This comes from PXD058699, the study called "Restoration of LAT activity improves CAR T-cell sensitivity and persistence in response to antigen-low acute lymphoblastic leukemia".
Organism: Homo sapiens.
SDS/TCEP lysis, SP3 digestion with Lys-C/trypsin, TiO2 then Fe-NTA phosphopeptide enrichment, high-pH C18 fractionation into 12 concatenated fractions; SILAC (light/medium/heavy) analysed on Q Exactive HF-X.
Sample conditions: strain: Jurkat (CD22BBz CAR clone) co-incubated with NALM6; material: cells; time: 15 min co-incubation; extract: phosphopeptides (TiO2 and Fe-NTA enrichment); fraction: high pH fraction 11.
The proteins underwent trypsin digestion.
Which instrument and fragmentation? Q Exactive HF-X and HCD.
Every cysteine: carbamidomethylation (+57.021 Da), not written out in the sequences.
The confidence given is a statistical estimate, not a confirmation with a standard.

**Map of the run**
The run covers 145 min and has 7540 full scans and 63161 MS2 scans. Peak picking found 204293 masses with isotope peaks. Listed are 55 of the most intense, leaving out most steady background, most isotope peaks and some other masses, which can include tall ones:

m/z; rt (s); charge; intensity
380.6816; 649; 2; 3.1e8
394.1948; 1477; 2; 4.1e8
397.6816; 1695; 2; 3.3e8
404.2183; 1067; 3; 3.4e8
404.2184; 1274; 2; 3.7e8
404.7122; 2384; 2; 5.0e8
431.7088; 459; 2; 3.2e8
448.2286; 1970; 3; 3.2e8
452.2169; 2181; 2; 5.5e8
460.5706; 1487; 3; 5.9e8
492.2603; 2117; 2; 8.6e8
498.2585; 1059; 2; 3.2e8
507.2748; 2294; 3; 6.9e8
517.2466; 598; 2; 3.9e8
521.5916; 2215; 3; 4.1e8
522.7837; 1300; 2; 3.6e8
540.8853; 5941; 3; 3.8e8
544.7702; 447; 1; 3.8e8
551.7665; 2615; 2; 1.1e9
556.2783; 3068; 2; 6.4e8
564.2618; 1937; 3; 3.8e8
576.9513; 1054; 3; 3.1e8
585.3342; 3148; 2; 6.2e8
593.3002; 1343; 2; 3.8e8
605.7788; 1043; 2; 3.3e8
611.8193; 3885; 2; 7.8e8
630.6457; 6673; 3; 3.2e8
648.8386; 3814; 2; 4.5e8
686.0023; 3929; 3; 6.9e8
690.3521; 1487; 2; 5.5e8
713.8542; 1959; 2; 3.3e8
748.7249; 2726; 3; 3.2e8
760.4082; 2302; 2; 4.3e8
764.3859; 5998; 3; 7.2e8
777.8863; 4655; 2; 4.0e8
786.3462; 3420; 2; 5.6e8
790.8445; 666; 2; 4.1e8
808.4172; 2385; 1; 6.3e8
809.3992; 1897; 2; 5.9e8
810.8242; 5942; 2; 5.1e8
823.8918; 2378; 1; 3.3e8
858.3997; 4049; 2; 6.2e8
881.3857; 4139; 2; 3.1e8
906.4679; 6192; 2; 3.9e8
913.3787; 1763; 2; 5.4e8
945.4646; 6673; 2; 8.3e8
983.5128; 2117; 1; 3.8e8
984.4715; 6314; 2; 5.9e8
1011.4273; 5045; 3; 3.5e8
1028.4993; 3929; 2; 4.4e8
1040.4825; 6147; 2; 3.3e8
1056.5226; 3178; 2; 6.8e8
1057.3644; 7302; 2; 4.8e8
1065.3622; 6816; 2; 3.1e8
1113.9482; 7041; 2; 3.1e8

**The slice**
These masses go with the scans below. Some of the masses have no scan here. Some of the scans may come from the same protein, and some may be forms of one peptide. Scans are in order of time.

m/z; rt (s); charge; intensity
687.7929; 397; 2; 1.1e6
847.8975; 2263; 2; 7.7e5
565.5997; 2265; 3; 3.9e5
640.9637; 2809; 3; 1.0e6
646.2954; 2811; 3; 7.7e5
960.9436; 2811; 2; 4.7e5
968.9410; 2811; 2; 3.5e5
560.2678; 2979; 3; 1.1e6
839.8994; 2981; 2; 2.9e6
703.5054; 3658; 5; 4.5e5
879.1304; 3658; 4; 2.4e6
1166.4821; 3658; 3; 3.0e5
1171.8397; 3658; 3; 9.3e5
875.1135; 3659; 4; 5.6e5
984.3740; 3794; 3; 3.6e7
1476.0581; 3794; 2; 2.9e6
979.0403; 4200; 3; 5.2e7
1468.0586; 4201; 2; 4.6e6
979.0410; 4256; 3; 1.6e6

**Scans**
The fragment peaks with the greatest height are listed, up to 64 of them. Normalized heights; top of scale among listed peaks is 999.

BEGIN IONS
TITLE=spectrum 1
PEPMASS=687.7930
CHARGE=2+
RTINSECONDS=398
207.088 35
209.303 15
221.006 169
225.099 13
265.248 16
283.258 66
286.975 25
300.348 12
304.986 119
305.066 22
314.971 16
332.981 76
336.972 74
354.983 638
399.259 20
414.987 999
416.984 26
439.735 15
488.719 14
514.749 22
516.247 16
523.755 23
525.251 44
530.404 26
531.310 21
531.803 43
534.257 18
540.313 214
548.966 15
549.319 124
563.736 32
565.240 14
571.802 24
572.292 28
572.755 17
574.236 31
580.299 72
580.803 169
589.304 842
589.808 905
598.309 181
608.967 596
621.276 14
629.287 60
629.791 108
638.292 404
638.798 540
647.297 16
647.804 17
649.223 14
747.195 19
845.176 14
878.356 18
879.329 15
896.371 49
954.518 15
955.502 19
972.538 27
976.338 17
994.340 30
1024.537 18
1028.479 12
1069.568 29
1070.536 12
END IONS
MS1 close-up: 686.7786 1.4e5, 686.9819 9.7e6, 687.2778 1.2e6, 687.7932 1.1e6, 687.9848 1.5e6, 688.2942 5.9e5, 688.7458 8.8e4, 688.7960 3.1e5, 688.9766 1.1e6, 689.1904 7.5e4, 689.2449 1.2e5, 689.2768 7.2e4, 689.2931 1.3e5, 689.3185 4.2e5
What it could be:
1. HS[Phospho]S[Phospho]EEDK[Label:2H(4)]DK[Label:2H(4)]K[Label:2H(4)] | 75%
Peaks accounted for: 638.798 precursor-H3PO4++ | 283.258 y(2) | 207.088 b(2)-H3PO4 | 563.736 b(9)-H3PO4++ | 994.340 b(8)-H3PO4 | 972.538 y(8)-H3PO4 | 530.404 y(4) | 305.066 b(2) | 747.195 b(6)-H3PO4 | 265.248 y(2)-H2O | 879.329 b(7)-H3PO4 | 845.176 b(6) | 1070.536 y(8)

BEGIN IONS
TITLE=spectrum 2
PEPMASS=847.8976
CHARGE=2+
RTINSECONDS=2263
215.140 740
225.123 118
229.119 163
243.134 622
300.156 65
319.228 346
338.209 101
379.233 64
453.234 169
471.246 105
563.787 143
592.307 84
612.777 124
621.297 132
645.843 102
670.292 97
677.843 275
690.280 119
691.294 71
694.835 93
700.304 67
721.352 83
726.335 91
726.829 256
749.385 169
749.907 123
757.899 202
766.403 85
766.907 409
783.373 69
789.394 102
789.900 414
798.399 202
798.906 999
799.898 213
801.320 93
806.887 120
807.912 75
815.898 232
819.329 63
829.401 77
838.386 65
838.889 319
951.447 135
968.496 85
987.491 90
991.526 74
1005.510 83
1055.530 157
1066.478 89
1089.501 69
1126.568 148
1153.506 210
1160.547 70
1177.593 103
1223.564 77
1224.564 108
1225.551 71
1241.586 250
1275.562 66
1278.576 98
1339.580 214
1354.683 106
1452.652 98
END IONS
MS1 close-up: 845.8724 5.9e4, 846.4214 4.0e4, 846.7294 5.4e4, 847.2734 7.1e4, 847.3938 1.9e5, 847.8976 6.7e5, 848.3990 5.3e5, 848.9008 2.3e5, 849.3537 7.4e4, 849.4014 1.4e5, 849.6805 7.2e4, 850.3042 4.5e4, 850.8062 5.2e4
What it could be:
1. EIIDASDK[Label:2H(4)]EGM[Oxidation]S[Phospho]PAK[Label:2H(4)] | 99%
Peaks accounted for: 798.906 precursor-H3PO4++ | 215.140 a(2) | 243.134 b(2) | 319.228 y(3) | 838.889 precursor-H2O++ | 677.843 y(13)-H3PO4++ | 726.829 y(13)++ | 1241.586 y(12)-H3PO4 | 815.898 precursor-CH4SO++ | 1339.580 y(12) | 1153.506 y(10) | 453.234 b(4)-H2O | 229.119 int ID | 1055.530 y(10)-H3PO4 | 1126.568 y(11)-H3PO4 | 563.787 y(11)-H3PO4++ | 951.447 y(8) | 621.297 y(12)-H3PO4++ | 612.777 y(11)++ | 690.280 y(6) | 225.123 b(2)-H2O | 1354.683 y(13)-H3PO4 | 471.246 b(4) | 338.209 b(3)-H2O | 1278.576 b(12)-H3PO4 | 1452.652 y(13) | 670.292 y(12)++ | 801.320 y(7)-H2O | 694.835 y(13)-CH4SO++ | 726.335 b(7)-H2O | 987.491 b(9)-H2O | 1066.478 y(9) | 968.496 y(9)-H3PO4 | 592.307 y(6)-H3PO4 | 721.352 y(7)-H3PO4 | 1005.510 b(9) | 1160.547 y(11)-CH4SO | 783.373 y(14)++ | 300.156 int IDA | 819.329 y(7)

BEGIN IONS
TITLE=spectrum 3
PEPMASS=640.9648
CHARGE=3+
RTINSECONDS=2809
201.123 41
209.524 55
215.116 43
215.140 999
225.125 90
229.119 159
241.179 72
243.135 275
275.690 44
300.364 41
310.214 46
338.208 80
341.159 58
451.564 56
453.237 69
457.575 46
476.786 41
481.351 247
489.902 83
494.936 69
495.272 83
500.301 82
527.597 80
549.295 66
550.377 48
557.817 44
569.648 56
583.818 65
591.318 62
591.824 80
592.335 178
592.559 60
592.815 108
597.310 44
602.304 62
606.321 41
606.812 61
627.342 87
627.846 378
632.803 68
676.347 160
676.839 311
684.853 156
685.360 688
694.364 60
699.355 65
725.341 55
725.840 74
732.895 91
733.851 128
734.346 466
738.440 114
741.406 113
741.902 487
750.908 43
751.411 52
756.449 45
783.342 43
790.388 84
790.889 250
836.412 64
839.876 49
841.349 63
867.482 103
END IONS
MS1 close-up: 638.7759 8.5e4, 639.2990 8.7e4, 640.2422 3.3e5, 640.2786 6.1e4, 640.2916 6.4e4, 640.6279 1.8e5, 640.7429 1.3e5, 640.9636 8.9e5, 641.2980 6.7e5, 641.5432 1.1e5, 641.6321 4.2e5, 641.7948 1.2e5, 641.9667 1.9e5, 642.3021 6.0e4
Relative to scan 2, the neutral mass is about 226.09 Da heavier. The peaks in common include that scan's b(2). Moved by the same mass, divided by the ion's charge: scan 2's y(12)++ to 783.342 (y(13)++ here), y(13)++ to 839.876 (y(14)++ here).
What it could be:
1. EIIDAS[Phospho]DK[Label:2H(4)]EGMS[Phospho]PAK[Label:2H(4)]R[Label:13C(6)] | 99%
Peaks accounted for: 215.140 a(2) | 734.346 y(13)-H3PO4++ | 676.839 y(12)-H3PO4++ | 243.135 b(2) | 790.889 y(14)-H3PO4++ | 481.351 y(4) | 229.119 int ID | 738.440 y(7)-H3PO4 | 867.482 y(8)-H3PO4 | 225.125 b(2)-H2O | 500.301 y(9)-H3PO4++ | 338.208 b(3)-H2O | 241.179 y(4)++ | 453.237 b(4)-H2O | 549.295 y(9)++ | 836.412 y(7) | 606.812 y(10)++ | 839.876 y(14)++ | 550.377 y(5)-H3PO4 | 275.690 y(5)-H3PO4++ | 557.817 y(10)-H3PO4++ | 783.342 y(13)++ | 201.123 int ID-CO

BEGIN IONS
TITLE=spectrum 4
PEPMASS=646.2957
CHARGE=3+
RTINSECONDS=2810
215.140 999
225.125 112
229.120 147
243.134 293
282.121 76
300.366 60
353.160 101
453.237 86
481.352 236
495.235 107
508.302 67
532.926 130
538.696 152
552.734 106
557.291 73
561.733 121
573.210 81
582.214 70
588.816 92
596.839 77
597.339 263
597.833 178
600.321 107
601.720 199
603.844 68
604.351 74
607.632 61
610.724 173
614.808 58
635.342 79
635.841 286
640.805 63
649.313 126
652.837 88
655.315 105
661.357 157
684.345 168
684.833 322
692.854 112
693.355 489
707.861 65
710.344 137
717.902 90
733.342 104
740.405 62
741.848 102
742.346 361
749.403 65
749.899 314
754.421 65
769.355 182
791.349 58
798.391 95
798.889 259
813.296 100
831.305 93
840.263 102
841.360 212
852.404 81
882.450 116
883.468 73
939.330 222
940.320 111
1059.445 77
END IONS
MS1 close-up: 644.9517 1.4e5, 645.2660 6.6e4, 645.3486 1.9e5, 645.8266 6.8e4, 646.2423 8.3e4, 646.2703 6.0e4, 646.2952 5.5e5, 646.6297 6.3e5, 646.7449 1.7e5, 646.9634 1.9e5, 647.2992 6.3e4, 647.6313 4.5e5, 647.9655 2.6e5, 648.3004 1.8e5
Compared with scan 3, this peptide measures about 15.99 Da heavier. The peaks in common include scan 3's b(2) and y(4). Moved by the same mass, divided by the ion's charge: that scan's y(7) to 852.404, y(9)++ to 557.291, y(10)++ to 614.808, y(13)++ to 791.349.
What it could be:
1. EIIDAS[Phospho]DK[Label:2H(4)]EGM[Oxidation]S[Phospho]PAK[Label:2H(4)]R[Label:13C(6)] | 99%
Peaks accounted for: 215.140 a(2) | 742.346 y(13)-H3PO4++ | 684.833 y(12)-H3PO4++ | 243.134 b(2) | 798.889 y(14)-H3PO4++ | 481.352 y(4) | 649.313 y(11)-H3PO4++ | 225.125 b(2)-H2O | 453.237 b(4)-H2O | 852.404 y(7) | 883.468 y(8)-H3PO4 | 557.291 y(9)++ | 508.302 y(9)-H3PO4++ | 754.421 y(7)-H3PO4 | 791.349 y(13)++ | 614.808 y(10)++

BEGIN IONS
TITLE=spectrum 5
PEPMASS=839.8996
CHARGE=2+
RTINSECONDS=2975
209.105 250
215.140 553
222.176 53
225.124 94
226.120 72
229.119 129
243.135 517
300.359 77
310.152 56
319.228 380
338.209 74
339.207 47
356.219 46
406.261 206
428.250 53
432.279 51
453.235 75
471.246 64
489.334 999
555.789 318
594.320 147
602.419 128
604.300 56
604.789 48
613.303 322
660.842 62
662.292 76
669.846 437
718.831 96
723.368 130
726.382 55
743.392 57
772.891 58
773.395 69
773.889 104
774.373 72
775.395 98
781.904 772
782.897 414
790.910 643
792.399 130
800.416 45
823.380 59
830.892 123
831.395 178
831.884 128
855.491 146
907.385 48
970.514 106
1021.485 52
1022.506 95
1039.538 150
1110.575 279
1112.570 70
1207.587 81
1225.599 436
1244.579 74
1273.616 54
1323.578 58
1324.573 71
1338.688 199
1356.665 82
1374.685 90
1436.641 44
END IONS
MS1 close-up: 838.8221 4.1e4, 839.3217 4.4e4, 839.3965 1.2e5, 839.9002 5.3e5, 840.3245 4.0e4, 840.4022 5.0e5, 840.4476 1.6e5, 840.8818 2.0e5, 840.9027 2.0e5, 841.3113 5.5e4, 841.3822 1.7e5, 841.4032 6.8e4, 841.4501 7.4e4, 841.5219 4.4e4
Compared with scan 2, the neutral mass is about 16.00 Da lighter. Recurring here: scan 2's b(2), b(4) and y(3). Shifted by that mass, divided by the ion's charge: scan 2's y(12) to 1323.578, y(12)++ to 662.292, y(13)++ to 718.831.
What it could be:
1. EIIDAS[Phospho]DK[Label:2H(4)]EGMSPAK[Label:2H(4)] | 99%
Peaks accounted for: 790.910 precursor-H3PO4++ | 215.140 a(2) | 243.135 b(2) | 669.846 y(13)-H3PO4++ | 1225.599 y(12)-H3PO4 | 319.228 y(3) | 613.303 y(12)-H3PO4++ | 555.789 y(11)-H3PO4++ | 1110.575 y(11)-H3PO4 | 406.261 y(4) | 1338.688 y(13)-H3PO4 | 831.395 precursor-H2O++ 13C | 1039.538 y(10)-H3PO4 | 594.320 y(6) | 855.491 y(8) | 723.368 y(7) | 229.119 int ID | 830.892 precursor-H2O++ | 970.514 y(9) | 718.831 y(13)++ | 225.124 b(2)-H2O | 662.292 y(12)++ | 453.235 b(4)-H2O | 338.209 b(3)-H2O | 1324.573 y(12) 13C | 471.246 b(4) | 1323.578 y(12) | 726.382 y(14)-H3PO4++ | 222.176 y(2) | 428.250 y(8)++ | 356.219 b(3)

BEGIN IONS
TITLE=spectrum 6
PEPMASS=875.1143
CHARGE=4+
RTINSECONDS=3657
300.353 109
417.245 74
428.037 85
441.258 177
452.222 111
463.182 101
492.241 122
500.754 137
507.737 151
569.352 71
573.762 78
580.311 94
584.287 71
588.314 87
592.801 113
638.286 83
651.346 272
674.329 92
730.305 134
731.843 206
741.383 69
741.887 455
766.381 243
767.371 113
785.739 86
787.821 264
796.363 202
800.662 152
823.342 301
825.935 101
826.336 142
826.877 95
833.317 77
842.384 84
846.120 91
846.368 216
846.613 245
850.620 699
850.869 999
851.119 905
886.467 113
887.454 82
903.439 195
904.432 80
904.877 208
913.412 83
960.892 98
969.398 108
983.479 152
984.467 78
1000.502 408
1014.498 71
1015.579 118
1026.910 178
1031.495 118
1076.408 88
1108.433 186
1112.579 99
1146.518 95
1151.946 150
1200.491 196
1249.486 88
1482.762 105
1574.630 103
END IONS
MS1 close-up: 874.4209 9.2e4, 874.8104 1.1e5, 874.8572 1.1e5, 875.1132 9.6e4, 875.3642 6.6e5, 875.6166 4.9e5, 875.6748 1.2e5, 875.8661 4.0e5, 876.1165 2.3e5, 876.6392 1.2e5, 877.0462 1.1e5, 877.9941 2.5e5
What it could be:
1. NRGLKEGMNPSYDEYADS[Phospho]DEDQHDAYLER | 99%
Peaks accounted for: 850.869 precursor-H3PO4++++ 13C | 851.119 precursor-H3PO4++++ 13C2 | 850.620 precursor-H3PO4++++ | 1000.502 b(9) | 823.342 y(14)-H3PO4++ | 651.346 y(5) | 787.821 y(13)-H3PO4++ | 766.381 y(6) | 904.877 y(15)-H3PO4++ | 731.843 b(13)++ | 796.363 b(14)++ | 1200.491 y(20)-H3PO4++ | 903.439 y(7) | 1108.433 b(28)+++ | 1026.910 y(17)-H3PO4++ | 441.258 b(4) | 983.479 b(9)-NH3 | 507.737 y(8)-NH3++ | 1151.946 y(19)-H3PO4++ | 500.754 b(9)++ | 730.305 y(12)-H3PO4++ | 492.241 b(9)-NH3++ | 1031.495 y(8) | 592.801 b(11)++ | 886.467 b(8) | 452.222 y(7)++ | 969.398 y(16)-H3PO4++ | 1574.630 y(13)-H3PO4 | 463.182 int PSYD | 1146.518 y(9) | 580.311 y(4) | 674.329 b(12)++ | 1249.486 y(20)++ | 913.412 b(16)++ | 638.286 y(10)++ | 573.762 y(9)++ | 833.317 y(20)+++ | 417.245 y(3) | 584.287 b(11)-NH3++ | 569.352 b(5)

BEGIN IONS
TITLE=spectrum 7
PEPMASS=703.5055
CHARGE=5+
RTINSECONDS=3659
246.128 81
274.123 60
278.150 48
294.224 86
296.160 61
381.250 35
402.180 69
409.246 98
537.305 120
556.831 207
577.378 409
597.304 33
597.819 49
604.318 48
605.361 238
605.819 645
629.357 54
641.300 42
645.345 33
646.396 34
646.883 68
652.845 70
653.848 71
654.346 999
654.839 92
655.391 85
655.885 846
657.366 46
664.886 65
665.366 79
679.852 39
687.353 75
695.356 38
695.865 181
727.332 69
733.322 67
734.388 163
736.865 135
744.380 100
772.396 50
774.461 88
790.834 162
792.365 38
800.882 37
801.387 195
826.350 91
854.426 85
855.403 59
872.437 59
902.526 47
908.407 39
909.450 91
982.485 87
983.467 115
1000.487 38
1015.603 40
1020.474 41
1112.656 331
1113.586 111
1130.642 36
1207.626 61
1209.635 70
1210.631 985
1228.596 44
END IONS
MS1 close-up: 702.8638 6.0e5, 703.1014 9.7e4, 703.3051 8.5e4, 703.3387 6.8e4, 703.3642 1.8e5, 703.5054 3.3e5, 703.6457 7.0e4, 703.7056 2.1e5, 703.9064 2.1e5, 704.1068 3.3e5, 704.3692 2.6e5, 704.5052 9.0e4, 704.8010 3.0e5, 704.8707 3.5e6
What it could be:
1. NR[Label:13C(6)]GLK[Label:2H(4)]EGMNPSYDEYADS[Phospho]DEDQHDAYLER[Label:13C(6)] | 90%
Peaks accounted for: 801.387 b(14)++ | 790.834 y(13)-H3PO4++ | 736.865 b(13)++ | 826.350 y(14)-H3PO4++ | 909.450 y(7) | 733.322 y(12)-H3PO4++ | 772.396 y(6) | 597.819 b(11)++ | 657.366 y(5) | 641.300 y(10)++ | 1020.474 y(8)-NH3

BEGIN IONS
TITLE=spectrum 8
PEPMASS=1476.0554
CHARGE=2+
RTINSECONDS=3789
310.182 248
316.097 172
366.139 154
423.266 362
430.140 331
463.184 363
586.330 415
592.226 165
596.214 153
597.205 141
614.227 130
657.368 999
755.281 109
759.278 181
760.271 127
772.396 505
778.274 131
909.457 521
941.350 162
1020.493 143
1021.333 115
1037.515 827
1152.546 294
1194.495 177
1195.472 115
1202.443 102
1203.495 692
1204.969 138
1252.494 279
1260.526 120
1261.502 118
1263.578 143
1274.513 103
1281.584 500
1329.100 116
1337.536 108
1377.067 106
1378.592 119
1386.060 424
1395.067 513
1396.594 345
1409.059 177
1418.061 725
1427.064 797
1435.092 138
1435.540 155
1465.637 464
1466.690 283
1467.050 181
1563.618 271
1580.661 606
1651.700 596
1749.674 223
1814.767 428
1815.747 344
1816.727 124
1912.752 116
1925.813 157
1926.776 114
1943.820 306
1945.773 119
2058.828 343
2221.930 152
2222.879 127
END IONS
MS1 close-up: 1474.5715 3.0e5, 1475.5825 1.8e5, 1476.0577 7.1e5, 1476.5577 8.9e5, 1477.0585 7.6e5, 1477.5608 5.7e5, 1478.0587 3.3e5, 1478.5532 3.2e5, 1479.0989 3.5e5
Compared with scan 7, this peptide measures about 562.39 Da lighter. Recurring here: that scan's y(5), y(6) and y(7).
What it could be:
1. EGM[Oxidation]NPSYDEYADS[Phospho]DEDQHDAYLER[Label:13C(6)] | 99%
Peaks accounted for: 657.368 y(5) | 1037.515 y(8) | 1427.064 precursor-H3PO4++ | 1203.495 y(20)-H3PO4++ | 1580.661 y(13)-H3PO4 | 1651.700 y(14)-H3PO4 | 909.457 y(7) | 772.396 y(6) | 1281.584 y(10) | 1465.637 y(12)-H3PO4 | 1814.767 y(15)-H3PO4 | 586.330 y(4) | 463.184 int PSYD | 423.266 y(3) | 1396.594 y(11) | 2058.828 y(17)-H3PO4 | 430.140 b(4)-H2O | 1943.820 y(16)-H3PO4 | 1152.546 y(9) | 1252.494 y(20)++ | 1563.618 y(12) | 310.182 y(2) | 1749.674 y(14) | 1467.050 precursor-H2O++ | 316.097 b(3)-H2O | 592.226 int PSYDE | 2221.930 y(18)-H3PO4 | 1263.578 y(10)-H2O | 1020.493 y(8)-NH3 | 778.274 b(7)-NH3 | 614.227 b(6)-H2O | 1260.526 y(21)-H3PO4++ | 1378.592 y(11)-H2O | 1912.752 y(15) | 1202.443 b(10)

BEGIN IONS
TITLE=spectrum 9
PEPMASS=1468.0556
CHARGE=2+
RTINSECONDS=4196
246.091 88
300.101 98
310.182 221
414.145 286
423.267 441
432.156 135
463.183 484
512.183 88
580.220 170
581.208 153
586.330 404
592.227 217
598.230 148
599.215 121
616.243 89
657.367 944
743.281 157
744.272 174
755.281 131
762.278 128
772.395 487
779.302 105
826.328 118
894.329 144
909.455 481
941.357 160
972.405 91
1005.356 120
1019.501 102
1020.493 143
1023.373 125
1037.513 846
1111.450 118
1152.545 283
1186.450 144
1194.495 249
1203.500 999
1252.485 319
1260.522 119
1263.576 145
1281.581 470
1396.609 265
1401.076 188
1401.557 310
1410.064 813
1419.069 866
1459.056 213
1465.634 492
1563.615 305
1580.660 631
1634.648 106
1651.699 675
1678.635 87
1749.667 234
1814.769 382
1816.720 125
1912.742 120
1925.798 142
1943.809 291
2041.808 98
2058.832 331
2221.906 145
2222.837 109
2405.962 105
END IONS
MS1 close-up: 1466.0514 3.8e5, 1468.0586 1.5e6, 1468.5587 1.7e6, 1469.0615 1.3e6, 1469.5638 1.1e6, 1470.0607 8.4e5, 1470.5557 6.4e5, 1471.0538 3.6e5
Compared with scan 8, this peptide measures about 16.00 Da lighter. Recurring here: that scan's y(8), y(9), y(10), y(11), y(12), y(14), y(15) and y(20)++. Moved by the same mass: that scan's b(10) to 1186.450.
What it could be:
1. EGMNPSYDEYADS[Phospho]DEDQHDAYLER[Label:13C(6)] | 99%
Peaks accounted for: 1203.500 y(20)-H3PO4++ | 657.367 y(5) | 1419.069 precursor-H3PO4++ | 1037.513 y(8) | 1651.699 y(14)-H3PO4 | 1580.660 y(13)-H3PO4 | 1465.634 y(12)-H3PO4 | 772.395 y(6) | 463.183 int PSYD | 909.455 y(7) | 1281.581 y(10) | 423.267 y(3) | 586.330 y(4) | 1814.769 y(15)-H3PO4 | 2058.832 y(17)-H3PO4 | 1252.485 y(20)++ | 1563.615 y(12) | 1943.809 y(16)-H3PO4 | 414.145 b(4)-H2O | 1152.545 y(9) | 1396.609 y(11) | 1749.667 y(14) | 310.182 y(2) | 592.227 int PSYDE | 1459.056 precursor-H2O++ | 598.230 b(6)-H2O | 1263.576 y(10)-H2O | 2221.906 y(18)-H3PO4 | 1186.450 b(10) | 894.329 b(8) | 1020.493 y(8)-NH3 | 432.156 b(4) | 762.278 b(7)-NH3 | 1023.373 b(9) | 599.215 b(6)-NH3 | 1005.356 b(9)-H2O | 1912.742 y(15) | 1260.522 y(21)-H3PO4++ | 1111.450 y(18)-H3PO4++ | 2405.962 y(20)-H3PO4 | 779.302 b(7) | 1019.501 y(8)-H2O | 300.101 b(3)-H2O | 972.405 y(16)-H3PO4++ | 616.243 b(6) | 246.091 int MN | 512.183 b(5)-NH3 | 1678.635 y(13)

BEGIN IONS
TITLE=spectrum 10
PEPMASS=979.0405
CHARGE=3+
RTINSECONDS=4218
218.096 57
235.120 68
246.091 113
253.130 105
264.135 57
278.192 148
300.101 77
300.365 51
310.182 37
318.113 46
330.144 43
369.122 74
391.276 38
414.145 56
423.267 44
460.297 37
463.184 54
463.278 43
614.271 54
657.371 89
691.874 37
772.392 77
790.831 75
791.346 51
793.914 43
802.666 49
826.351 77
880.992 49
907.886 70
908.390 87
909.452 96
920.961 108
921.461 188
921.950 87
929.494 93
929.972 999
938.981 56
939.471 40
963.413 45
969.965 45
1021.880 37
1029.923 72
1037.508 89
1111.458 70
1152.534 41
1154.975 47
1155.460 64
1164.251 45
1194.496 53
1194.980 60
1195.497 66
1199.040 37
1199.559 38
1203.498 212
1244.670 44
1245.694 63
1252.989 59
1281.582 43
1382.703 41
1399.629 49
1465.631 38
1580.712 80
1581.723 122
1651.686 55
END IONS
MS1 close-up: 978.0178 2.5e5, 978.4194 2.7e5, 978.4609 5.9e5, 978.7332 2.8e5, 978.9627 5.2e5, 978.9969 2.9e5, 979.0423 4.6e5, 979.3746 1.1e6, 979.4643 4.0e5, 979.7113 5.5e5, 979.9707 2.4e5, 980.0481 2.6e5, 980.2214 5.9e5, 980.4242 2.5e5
Same neutral mass as scan 9, in a different charge state and at about the same time. Recurring here: that scan's y(2), y(3), y(5), y(6), y(7), y(8), y(9) and y(10).
What it could be:
1. EGMNPSYDEYADS[Phospho]DEDQHDAYLER[Label:13C(6)] | 99%
Peaks accounted for: 1203.498 y(20)-H3PO4++ | 909.452 y(7) | 1037.508 y(8) | 657.371 y(5) | 908.390 y(15)-H3PO4++ 13C | 300.101 b(3)-H2O | 772.392 y(6) | 826.351 y(14)-H3PO4++ | 790.831 y(13)-H3PO4++ | 1029.923 y(17)-H3PO4++ | 907.886 y(15)-H3PO4++ | 1111.458 y(18)-H3PO4++ | 414.145 b(4)-H2O | 1651.686 y(14)-H3PO4 | 463.184 int PSYD | 1154.975 y(19)-H3PO4++ | 318.113 b(3) | 423.267 y(3) | 1281.582 y(10) | 1152.534 y(9) | 1465.631 y(12)-H3PO4 | 310.182 y(2)

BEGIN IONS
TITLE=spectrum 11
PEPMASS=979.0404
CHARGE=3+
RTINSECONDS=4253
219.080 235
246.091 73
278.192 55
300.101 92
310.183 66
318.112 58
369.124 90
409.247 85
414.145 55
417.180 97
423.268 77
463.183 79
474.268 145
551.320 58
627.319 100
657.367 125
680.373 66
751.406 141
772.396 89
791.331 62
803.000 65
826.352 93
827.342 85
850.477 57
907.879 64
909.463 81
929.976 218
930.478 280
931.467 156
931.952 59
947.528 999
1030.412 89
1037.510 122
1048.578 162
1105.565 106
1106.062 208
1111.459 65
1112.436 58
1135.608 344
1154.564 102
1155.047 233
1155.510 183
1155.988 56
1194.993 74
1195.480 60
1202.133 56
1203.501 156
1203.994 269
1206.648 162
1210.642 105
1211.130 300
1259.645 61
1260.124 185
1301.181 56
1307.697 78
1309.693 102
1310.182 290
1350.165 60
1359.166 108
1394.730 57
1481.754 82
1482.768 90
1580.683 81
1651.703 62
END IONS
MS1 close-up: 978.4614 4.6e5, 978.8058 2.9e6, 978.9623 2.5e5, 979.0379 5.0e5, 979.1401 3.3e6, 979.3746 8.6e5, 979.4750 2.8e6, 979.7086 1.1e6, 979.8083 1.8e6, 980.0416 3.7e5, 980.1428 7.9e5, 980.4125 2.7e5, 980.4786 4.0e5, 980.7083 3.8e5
The same precursor as scan 10. Shared peaks include that scan's b(3), y(2), y(3), y(5), y(6), y(7) and y(8).
What it could be:
1. EGMNPSYDEYADS[Phospho]DEDQHDAYLER[Label:13C(6)] | 99%
Peaks accounted for: 1203.994 y(20)-H3PO4++ 13C | 1203.501 y(20)-H3PO4++ | 657.367 y(5) | 1037.510 y(8) | 826.352 y(14)-H3PO4++ | 300.101 b(3)-H2O | 772.396 y(6) | 1580.683 y(13)-H3PO4 | 909.463 y(7) | 423.268 y(3) | 310.183 y(2) | 1111.459 y(18)-H3PO4++ | 907.879 y(15)-H3PO4++ | 1651.703 y(14)-H3PO4 | 318.112 b(3) | 414.145 b(4)-H2O

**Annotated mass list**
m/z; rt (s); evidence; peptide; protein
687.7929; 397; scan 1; HS[Phospho]S[Phospho]EEDK[Label:2H(4)]DK[Label:2H(4)]K[Label:2H(4)] (uncertain); PRP4K, if the peptide is right
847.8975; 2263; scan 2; EIIDASDK[Label:2H(4)]EGM[Oxidation]S[Phospho]PAK[Label:2H(4)]; PRP4K
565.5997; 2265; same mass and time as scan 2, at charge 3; EIIDASDK[Label:2H(4)]EGM[Oxidation]S[Phospho]PAK[Label:2H(4)]; PRP4K
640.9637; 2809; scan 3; EIIDAS[Phospho]DK[Label:2H(4)]EGMS[Phospho]PAK[Label:2H(4)]R[Label:13C(6)]; PRP4K
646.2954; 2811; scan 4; EIIDAS[Phospho]DK[Label:2H(4)]EGM[Oxidation]S[Phospho]PAK[Label:2H(4)]R[Label:13C(6)]; PRP4K
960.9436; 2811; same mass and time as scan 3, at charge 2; EIIDAS[Phospho]DK[Label:2H(4)]EGMS[Phospho]PAK[Label:2H(4)]R[Label:13C(6)]; PRP4K
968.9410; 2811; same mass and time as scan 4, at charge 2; EIIDAS[Phospho]DK[Label:2H(4)]EGM[Oxidation]S[Phospho]PAK[Label:2H(4)]R[Label:13C(6)]; PRP4K
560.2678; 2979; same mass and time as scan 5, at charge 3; EIIDAS[Phospho]DK[Label:2H(4)]EGMSPAK[Label:2H(4)]; PRP4K
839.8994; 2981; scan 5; EIIDAS[Phospho]DK[Label:2H(4)]EGMSPAK[Label:2H(4)]; PRP4K
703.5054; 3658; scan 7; NR[Label:13C(6)]GLK[Label:2H(4)]EGMNPSYDEYADS[Phospho]DEDQHDAYLER[Label:13C(6)]; SSRP1
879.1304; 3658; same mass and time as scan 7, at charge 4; NR[Label:13C(6)]GLK[Label:2H(4)]EGMNPSYDEYADS[Phospho]DEDQHDAYLER[Label:13C(6)]; SSRP1
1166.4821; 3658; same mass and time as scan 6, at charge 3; NRGLKEGMNPSYDEYADS[Phospho]DEDQHDAYLER; SSRP1
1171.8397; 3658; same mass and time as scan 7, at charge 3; NR[Label:13C(6)]GLK[Label:2H(4)]EGMNPSYDEYADS[Phospho]DEDQHDAYLER[Label:13C(6)]; SSRP1
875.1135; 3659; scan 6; NRGLKEGMNPSYDEYADS[Phospho]DEDQHDAYLER; SSRP1
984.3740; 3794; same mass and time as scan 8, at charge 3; EGM[Oxidation]NPSYDEYADS[Phospho]DEDQHDAYLER[Label:13C(6)]; SSRP1
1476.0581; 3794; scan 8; EGM[Oxidation]NPSYDEYADS[Phospho]DEDQHDAYLER[Label:13C(6)]; SSRP1
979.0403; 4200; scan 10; EGMNPSYDEYADS[Phospho]DEDQHDAYLER[Label:13C(6)]; SSRP1
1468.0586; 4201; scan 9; EGMNPSYDEYADS[Phospho]DEDQHDAYLER[Label:13C(6)]; SSRP1
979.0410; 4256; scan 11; EGMNPSYDEYADS[Phospho]DEDQHDAYLER[Label:13C(6)]; SSRP1

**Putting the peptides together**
- Scans 2, 3, 4 and 5: 2 peptides of Serine/threonine-protein kinase PRP4 homolog (PRP4K, Q13523). These scans cover residues 82-97 of its 1007 residues. Scan 1 may belong here too.
- Scans 6, 7, 8, 9, 10 and 11: 2 peptides of FACT complex subunit SSRP1 (SSRP1, Q08945). These scans cover residues 427-455 of its 709 residues.